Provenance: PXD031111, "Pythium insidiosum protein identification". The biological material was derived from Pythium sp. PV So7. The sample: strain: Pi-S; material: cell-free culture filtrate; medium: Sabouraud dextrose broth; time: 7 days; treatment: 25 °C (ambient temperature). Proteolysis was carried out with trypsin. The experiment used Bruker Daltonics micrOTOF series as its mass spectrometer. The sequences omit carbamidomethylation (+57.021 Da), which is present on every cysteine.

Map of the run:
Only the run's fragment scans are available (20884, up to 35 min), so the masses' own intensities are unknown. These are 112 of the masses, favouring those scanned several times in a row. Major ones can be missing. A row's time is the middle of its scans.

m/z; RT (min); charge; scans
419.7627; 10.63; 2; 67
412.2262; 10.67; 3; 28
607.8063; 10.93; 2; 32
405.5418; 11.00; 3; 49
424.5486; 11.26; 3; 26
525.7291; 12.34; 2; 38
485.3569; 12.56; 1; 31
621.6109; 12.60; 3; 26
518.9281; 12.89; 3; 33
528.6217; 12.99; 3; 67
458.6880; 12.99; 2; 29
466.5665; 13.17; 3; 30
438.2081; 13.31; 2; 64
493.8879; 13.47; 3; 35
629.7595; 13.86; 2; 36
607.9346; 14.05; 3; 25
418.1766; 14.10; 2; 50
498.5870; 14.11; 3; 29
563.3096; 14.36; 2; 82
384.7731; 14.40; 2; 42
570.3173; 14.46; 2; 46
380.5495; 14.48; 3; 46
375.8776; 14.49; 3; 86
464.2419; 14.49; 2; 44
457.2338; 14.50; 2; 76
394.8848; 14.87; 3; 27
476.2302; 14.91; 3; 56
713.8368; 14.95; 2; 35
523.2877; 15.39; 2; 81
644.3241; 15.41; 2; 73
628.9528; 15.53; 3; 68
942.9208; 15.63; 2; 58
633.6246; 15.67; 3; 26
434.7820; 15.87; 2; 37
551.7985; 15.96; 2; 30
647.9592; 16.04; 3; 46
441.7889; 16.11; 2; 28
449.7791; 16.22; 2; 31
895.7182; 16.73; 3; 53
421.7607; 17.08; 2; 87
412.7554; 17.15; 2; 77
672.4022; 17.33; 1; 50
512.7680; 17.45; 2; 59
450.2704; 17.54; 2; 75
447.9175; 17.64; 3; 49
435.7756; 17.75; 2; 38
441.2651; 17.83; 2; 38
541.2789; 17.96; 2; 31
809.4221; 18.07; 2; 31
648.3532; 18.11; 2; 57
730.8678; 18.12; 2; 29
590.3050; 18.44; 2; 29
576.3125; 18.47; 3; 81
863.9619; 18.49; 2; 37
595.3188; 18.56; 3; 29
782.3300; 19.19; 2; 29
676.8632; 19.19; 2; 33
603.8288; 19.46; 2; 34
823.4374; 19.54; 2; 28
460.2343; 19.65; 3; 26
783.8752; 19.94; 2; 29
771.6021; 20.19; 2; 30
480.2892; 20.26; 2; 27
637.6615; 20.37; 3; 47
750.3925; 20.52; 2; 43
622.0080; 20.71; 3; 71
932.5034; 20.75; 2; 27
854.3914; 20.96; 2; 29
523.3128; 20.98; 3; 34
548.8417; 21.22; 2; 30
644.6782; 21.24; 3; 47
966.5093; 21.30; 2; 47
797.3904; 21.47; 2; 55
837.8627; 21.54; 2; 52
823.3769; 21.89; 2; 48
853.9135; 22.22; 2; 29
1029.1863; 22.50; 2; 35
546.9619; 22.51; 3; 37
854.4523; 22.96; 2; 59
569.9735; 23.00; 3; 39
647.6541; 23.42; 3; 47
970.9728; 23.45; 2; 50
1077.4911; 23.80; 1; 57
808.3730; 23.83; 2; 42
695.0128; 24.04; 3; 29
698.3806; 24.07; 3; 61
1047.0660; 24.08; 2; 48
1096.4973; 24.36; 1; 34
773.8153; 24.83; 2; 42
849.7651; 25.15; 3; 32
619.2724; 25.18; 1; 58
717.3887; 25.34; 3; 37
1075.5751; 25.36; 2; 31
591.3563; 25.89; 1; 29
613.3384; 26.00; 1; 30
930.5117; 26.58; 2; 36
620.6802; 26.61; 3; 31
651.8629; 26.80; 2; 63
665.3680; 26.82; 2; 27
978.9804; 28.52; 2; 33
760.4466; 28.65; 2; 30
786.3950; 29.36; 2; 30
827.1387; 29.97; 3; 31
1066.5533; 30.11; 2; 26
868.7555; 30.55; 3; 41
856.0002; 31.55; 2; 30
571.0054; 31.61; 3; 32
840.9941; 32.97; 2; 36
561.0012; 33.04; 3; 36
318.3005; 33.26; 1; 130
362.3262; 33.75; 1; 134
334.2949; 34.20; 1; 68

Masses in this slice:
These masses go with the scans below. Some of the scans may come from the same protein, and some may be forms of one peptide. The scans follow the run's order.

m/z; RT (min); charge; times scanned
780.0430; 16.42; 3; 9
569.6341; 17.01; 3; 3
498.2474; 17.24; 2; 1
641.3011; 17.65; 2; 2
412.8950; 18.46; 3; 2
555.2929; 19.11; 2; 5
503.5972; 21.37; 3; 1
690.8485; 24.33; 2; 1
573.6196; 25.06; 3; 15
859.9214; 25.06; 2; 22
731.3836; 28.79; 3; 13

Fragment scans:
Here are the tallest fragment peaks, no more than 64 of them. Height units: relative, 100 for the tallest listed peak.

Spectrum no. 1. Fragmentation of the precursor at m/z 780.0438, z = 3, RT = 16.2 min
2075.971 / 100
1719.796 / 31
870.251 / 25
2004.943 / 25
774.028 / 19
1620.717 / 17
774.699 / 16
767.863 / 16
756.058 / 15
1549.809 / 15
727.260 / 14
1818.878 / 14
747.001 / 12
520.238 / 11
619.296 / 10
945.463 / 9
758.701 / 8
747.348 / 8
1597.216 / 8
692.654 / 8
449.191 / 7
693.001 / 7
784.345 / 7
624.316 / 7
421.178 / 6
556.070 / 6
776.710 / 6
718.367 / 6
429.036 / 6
First choice: unassigned

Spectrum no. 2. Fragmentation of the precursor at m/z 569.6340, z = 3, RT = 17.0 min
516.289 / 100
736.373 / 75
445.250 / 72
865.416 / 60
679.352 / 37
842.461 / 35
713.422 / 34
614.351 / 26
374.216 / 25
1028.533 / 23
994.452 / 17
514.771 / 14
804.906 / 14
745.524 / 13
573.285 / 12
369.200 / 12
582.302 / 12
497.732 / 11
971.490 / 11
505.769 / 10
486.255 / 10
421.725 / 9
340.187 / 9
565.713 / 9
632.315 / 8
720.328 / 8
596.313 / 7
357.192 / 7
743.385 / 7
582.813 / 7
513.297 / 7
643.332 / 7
First choice: VGKDLTVEEGYAAAQR - almost certain, 99%
Peak assignments: y3-NH3 at 357.192; y3 at 374.216; y4 at 445.250; b9^2+ at 486.255; y9^2+ at 497.732; b5 at 513.297; b10^2+ at 514.771; y5 at 516.289; b6 at 614.351; y6 at 679.352; b7 at 713.422; y7 at 736.373; b8 at 842.461; y8 at 865.416; y9 at 994.452; b10 at 1028.533

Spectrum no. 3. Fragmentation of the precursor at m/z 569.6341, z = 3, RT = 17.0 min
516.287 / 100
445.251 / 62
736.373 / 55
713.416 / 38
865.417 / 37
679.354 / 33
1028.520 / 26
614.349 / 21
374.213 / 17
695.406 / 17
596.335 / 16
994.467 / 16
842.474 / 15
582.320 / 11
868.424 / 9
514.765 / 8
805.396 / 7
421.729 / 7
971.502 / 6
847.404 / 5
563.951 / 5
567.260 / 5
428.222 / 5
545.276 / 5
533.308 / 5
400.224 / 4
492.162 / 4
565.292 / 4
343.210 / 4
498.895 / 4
The same precursor as scan 2 and at about the same time. The peaks in common include that scan's b10^2+, y3, y4, y5, y6, y7, y8 and y9.
First choice: VGKDLTVEEGYAAAQR - almost certain, 99%
Peak assignments: y3 at 374.213; b4 at 400.224; b8^2+ at 421.729; y4-NH3 at 428.222; y4 at 445.251; b10^2+ at 514.765; y5 at 516.287; prec-NH3^3+ at 563.951; b6-H2O at 596.335; b6 at 614.349; y6 at 679.354; b7-H2O at 695.406; b7 at 713.416; y7 at 736.373; b8 at 842.474; y8-H2O at 847.404; y8 at 865.417; b9 at 971.502; y9 at 994.467; b10 at 1028.520

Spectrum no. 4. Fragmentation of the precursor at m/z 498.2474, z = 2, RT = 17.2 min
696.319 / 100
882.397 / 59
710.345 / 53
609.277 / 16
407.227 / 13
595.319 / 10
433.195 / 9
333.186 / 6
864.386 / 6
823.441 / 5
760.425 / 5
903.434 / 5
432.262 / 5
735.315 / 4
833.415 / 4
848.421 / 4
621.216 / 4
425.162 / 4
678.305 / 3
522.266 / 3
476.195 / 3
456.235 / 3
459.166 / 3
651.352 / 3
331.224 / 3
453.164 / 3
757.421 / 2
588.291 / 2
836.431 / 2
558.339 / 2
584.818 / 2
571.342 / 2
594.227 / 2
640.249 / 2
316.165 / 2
First choice: IWSSDYPK - almost certain, 99%
Peak assignments: y3 at 407.227; y6-H2O at 678.305; y6 at 696.319; y7-H2O at 864.386; y7 at 882.397

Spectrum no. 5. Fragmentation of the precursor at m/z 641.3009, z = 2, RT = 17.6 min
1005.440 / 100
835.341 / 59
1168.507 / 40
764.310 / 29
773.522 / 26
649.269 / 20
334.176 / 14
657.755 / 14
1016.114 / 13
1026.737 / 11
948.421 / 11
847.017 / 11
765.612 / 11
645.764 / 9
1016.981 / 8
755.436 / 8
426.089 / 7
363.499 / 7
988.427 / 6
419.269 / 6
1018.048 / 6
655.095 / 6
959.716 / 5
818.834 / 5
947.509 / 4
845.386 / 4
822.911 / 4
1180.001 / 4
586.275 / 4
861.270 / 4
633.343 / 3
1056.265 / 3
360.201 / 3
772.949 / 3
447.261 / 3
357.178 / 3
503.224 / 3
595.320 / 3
First choice: IYGLADCEQGR - almost certain, 99%
Peak assignments: b3 at 334.176; int(GLAD) at 357.178; y3 at 360.201; b4 at 447.261; y9^2+ at 503.224; y5 at 649.269; y6 at 764.310; y7 at 835.341; y8 at 948.421; y9-NH3 at 988.427; y9 at 1005.440; y10 at 1168.507

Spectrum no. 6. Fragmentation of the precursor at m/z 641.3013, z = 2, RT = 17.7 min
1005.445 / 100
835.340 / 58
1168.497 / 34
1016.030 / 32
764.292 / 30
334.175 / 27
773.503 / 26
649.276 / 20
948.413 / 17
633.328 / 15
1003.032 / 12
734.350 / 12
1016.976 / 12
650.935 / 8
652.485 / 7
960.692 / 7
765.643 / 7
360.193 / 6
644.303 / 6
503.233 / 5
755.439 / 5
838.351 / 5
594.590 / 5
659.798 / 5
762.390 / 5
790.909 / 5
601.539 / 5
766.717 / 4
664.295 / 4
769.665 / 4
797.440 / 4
The same precursor as scan 5 and at about the same time. Shared peaks include that scan's y3, y5, y6, y7, y8, y9, y9^2+ and y10.
First choice: IYGLADCEQGR - almost certain, 99%
Peak assignments: b3 at 334.175; y3 at 360.193; y9^2+ at 503.233; b6 at 633.328; y5 at 649.276; y6 at 764.292; y7 at 835.340; y8 at 948.413; y9 at 1005.445; y10 at 1168.497

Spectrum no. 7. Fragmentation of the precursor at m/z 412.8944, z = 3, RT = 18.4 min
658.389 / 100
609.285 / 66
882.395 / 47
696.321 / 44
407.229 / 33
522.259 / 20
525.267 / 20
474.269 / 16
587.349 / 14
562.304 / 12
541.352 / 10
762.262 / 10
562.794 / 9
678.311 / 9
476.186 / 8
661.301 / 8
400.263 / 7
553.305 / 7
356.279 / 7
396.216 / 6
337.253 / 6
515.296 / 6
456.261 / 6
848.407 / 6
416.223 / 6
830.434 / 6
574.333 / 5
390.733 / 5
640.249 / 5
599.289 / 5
Against scan 4, this peptide measures about 241.18 Da heavier. Shared peaks include scan 4's y3, y6 and y7.
First choice: LKIWSSDYPK - almost certain, 99%
Peak assignments: y3 at 407.229; int(KIWS) at 515.296; y4 at 522.259; b4 at 541.352; y5 at 609.285; y6-H2O at 678.311; y6 at 696.321; b7 at 830.434; y7 at 882.395

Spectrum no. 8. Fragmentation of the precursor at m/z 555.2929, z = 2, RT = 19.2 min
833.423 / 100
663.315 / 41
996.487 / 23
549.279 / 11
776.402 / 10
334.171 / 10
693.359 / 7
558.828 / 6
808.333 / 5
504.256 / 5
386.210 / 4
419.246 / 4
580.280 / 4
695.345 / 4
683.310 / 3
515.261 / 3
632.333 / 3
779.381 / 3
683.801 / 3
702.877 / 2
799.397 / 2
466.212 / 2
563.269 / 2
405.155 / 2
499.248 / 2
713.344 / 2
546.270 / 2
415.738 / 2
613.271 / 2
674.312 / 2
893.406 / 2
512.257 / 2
First choice: LYGINYNPR - almost certain, 99%
Peak assignments: b3 at 334.171; y3 at 386.210; y4 at 549.279; y5 at 663.315; y6 at 776.402; y7 at 833.423; y8 at 996.487

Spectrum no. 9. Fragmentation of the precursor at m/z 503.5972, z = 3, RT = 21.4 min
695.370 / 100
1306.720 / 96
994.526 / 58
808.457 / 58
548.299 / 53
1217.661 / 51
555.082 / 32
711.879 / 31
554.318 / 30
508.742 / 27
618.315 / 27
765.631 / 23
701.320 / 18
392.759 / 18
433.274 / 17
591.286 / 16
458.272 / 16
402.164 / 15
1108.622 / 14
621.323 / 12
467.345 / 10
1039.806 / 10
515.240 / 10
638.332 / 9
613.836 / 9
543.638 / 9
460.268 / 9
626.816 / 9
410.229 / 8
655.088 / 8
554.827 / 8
First choice: SDAQLWLFDSAKK - almost certain, 99%
Peak assignments: b4 at 402.164; y4 at 433.274; b5 at 515.240; y5 at 548.299; y9^2+ at 554.318; y6 at 695.370; b6 at 701.320; y7 at 808.457; y8 at 994.526; y10-H2O at 1217.661; y11 at 1306.720

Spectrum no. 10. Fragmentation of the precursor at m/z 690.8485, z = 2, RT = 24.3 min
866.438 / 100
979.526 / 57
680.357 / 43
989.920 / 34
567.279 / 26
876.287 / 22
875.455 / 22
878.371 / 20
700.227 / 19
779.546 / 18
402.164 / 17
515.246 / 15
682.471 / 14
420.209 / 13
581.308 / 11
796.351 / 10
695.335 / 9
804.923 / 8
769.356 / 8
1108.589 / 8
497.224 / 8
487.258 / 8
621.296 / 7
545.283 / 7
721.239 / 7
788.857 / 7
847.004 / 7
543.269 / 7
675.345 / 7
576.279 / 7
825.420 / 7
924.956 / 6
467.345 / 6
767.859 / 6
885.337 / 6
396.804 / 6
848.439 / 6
Compared with scan 9, the neutral mass is about 128.09 Da lighter. The peaks in common include that scan's b4 and b5. Moved by the same mass: that scan's y5 to 420.209 (y4 here), y6 to 567.279 (y5 here), y7 to 680.357 (y6 here), y8 to 866.438 (y7 here).
First choice: SDAQLWLFDSAK - highly likely, 90%
Peak assignments: b4 at 402.164; y4 at 420.209; b5 at 515.246; y9-H2O^2+ at 545.283; y5 at 567.279; y10-NH3^2+ at 581.308; y6 at 680.357; y7-H2O at 848.439; y7 at 866.438; y8 at 979.526

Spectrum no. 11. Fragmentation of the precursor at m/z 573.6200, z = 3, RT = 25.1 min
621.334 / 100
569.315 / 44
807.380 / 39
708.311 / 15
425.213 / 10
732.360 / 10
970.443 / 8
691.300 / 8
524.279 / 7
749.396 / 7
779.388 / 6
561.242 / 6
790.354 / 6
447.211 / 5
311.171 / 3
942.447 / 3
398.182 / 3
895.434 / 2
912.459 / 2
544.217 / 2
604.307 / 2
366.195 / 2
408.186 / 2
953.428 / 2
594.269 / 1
First choice: NPWYFVYQPVSYR - almost certain, 99%
Peak assignments: y5^2+ at 311.171; y6-H2O^2+ at 366.195; b3 at 398.182; y3-NH3 at 408.186; y3 at 425.213; y4 at 524.279; b4-NH3 at 544.217; b4 at 561.242; int(PWYF) at 594.269; y5-NH3 at 604.307; y5 at 621.334; b5 at 708.311; y6-NH3 at 732.360; y6 at 749.396; a6 at 779.388; b6-NH3 at 790.354; b6 at 807.380; y7-NH3 at 895.434; y7 at 912.459; a7 at 942.447; b7 at 970.443

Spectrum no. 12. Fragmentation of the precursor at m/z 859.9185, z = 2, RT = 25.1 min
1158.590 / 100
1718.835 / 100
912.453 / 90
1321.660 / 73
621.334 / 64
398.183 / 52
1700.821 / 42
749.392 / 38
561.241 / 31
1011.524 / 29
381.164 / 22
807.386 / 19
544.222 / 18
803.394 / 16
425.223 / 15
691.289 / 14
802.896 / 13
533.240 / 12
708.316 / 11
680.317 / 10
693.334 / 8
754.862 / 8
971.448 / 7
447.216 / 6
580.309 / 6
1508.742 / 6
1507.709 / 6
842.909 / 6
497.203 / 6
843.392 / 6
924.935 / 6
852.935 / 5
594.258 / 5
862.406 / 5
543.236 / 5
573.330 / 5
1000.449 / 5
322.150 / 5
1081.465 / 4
The same neutral mass as scan 11, at another charge and at about the same time. The peaks in common include that scan's b3, b4, b5, b6, y5, y6 and y7.
First choice: NPWYFVYQPVSYR - almost certain, 99%
Peak assignments: b3 at 398.183; b4-H2O at 543.236; b4-NH3 at 544.222; b4 at 561.241; y5 at 621.334; a5 at 680.317; b5-NH3 at 691.289; int(PWYFV) at 693.334; b5 at 708.316; y6 at 749.392; y12^2+ at 802.896; y12^2+ isotope at 803.394; b6 at 807.386; y7 at 912.453; y8 at 1011.524; b8-NH3 at 1081.465; y9 at 1158.590; y10 at 1321.660; y11 at 1507.709; prec at 1718.835

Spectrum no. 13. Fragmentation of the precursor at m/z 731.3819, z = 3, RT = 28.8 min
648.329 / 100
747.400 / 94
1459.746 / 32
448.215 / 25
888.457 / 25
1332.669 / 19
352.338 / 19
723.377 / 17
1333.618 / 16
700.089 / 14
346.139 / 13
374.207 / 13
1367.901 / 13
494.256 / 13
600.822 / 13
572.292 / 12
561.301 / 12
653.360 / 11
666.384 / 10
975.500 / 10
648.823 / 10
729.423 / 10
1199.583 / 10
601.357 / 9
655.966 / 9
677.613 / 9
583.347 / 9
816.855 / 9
First choice: no reliable match

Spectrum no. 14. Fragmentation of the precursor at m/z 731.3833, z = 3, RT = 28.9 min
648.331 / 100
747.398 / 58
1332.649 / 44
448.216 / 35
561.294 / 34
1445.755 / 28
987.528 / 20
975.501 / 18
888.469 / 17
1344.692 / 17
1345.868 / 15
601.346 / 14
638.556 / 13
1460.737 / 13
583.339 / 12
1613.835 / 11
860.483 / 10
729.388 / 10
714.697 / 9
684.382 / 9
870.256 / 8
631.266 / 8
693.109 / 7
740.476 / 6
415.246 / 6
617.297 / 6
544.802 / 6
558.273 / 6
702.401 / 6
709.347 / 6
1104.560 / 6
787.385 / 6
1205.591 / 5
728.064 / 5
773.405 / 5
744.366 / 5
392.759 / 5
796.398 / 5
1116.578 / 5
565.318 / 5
First choice: not identified

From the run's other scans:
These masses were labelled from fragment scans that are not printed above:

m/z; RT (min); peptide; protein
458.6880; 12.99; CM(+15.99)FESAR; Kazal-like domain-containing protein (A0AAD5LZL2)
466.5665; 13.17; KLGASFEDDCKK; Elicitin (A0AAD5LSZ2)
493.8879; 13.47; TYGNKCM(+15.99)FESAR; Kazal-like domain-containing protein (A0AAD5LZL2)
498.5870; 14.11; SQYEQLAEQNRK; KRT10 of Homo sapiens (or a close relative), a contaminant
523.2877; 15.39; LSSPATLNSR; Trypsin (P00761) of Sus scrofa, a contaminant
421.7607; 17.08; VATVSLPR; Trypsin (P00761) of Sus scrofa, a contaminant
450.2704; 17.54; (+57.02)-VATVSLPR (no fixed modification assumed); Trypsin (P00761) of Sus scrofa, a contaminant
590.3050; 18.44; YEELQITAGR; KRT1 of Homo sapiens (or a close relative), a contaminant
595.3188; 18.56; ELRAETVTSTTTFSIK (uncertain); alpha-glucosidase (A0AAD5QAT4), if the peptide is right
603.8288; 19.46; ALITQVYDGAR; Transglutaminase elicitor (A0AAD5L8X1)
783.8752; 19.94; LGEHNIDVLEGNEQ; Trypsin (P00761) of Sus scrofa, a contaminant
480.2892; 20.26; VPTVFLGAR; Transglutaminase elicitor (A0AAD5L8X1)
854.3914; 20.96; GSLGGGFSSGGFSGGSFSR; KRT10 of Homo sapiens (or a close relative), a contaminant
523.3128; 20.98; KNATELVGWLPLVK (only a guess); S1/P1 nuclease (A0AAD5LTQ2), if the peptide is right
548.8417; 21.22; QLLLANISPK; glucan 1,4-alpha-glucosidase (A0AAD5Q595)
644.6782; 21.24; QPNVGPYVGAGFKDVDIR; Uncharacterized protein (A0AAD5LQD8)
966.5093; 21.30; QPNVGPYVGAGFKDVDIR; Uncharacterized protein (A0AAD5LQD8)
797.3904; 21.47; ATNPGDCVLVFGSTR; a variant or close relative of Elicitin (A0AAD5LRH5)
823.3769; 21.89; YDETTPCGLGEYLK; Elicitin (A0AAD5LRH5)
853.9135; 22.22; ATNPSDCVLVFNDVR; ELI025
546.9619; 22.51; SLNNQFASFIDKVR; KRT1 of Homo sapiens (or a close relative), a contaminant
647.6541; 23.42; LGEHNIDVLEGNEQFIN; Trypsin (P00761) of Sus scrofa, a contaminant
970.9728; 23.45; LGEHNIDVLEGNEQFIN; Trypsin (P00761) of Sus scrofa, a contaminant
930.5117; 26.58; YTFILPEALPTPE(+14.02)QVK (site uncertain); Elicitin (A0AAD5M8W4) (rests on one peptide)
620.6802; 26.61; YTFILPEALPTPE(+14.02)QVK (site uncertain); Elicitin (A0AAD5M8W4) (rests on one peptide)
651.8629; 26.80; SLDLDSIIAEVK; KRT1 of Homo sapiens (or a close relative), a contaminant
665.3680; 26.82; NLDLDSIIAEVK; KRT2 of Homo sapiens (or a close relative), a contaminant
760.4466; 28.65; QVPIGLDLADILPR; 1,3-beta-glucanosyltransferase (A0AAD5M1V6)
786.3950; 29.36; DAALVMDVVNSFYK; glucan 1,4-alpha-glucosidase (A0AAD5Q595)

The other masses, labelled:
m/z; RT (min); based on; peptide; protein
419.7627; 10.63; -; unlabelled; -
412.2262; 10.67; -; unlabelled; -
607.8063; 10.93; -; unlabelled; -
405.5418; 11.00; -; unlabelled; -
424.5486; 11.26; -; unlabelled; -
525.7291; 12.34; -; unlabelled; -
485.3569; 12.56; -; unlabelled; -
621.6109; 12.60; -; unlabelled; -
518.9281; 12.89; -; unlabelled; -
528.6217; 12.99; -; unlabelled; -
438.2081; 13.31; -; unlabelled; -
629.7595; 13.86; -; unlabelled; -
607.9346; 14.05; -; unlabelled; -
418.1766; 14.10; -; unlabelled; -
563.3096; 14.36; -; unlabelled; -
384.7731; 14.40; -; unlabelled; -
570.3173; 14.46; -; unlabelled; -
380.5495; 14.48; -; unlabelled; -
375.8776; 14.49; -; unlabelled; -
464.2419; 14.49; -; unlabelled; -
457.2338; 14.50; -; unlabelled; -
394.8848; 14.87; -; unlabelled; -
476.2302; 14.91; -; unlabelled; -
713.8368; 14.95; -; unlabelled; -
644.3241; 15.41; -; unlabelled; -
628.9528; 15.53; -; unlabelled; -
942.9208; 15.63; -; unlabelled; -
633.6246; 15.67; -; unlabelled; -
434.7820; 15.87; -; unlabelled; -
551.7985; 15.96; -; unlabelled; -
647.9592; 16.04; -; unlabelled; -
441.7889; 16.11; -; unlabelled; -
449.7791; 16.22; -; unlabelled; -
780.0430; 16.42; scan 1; unlabelled; -
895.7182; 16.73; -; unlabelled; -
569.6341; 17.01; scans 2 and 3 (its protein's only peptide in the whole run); VGKDLTVEEGYAAAQR; Endoribonuclease L-PSP/chorismate mutase-like domain-containing protein (A0AAD5QB15) (rests on one peptide)
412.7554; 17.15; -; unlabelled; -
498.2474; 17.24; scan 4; IWSSDYPK; Alpha-amylase (A0A8K1CJT6)
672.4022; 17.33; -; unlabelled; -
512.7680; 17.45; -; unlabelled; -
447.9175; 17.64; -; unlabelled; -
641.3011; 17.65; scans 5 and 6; IYGLADCEQGR; glucan endo-1,3-beta-D-glucosidase (A0AAD5LZV6)
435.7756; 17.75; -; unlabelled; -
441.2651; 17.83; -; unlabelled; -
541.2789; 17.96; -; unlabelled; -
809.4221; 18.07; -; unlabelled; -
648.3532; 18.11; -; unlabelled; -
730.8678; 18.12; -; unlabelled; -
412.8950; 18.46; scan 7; LKIWSSDYPK; Alpha-amylase (A0A8K1CJT6)
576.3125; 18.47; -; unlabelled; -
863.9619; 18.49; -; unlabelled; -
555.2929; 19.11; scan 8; LYGINYNPR; glucan endo-1,3-beta-D-glucosidase (A0AAD5LZV6)
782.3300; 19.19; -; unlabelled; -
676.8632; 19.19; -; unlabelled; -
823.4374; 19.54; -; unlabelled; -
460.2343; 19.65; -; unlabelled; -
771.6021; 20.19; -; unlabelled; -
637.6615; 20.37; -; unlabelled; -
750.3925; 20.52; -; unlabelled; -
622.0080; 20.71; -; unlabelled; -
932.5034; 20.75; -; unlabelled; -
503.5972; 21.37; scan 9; SDAQLWLFDSAKK; glucan endo-1,3-beta-D-glucosidase (A0AAD5LZV6)
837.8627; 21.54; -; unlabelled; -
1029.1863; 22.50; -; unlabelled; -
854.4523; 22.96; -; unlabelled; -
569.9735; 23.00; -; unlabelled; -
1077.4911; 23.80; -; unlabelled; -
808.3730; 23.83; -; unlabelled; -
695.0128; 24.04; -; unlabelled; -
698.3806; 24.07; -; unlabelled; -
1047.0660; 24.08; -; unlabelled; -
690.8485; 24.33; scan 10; SDAQLWLFDSAK; glucan endo-1,3-beta-D-glucosidase (A0AAD5LZV6)
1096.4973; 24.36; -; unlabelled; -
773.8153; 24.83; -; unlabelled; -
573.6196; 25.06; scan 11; NPWYFVYQPVSYR; Alpha-amylase (A0A8K1CJT6)
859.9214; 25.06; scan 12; NPWYFVYQPVSYR; Alpha-amylase (A0A8K1CJT6)
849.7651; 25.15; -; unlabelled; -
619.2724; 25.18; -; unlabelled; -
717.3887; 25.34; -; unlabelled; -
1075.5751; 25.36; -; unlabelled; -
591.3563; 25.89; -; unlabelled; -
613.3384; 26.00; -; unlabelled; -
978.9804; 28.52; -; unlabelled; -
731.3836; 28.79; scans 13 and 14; unlabelled; -
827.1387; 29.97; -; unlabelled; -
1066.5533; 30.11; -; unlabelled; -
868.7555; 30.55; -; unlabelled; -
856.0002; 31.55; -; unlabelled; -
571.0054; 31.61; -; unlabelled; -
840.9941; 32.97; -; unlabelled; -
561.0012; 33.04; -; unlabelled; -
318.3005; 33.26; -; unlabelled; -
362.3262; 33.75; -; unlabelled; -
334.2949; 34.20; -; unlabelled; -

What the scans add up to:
- Scans 4, 7, 11 and 12: 3 peptides of Alpha-amylase (Poli38472_009036, A0A8K1CJT6, Pythium oligandrum). These scans cover residues 475-487 and 715-724 of its 889 residues.
- Scans 5, 6, 8, 9 and 10: 4 peptides of glucan endo-1,3-beta-D-glucosidase (P43SY_008208, A0AAD5LZV6, Pythium insidiosum). These scans cover residues 36-44, 78-88 and 633-645 of its 727 residues.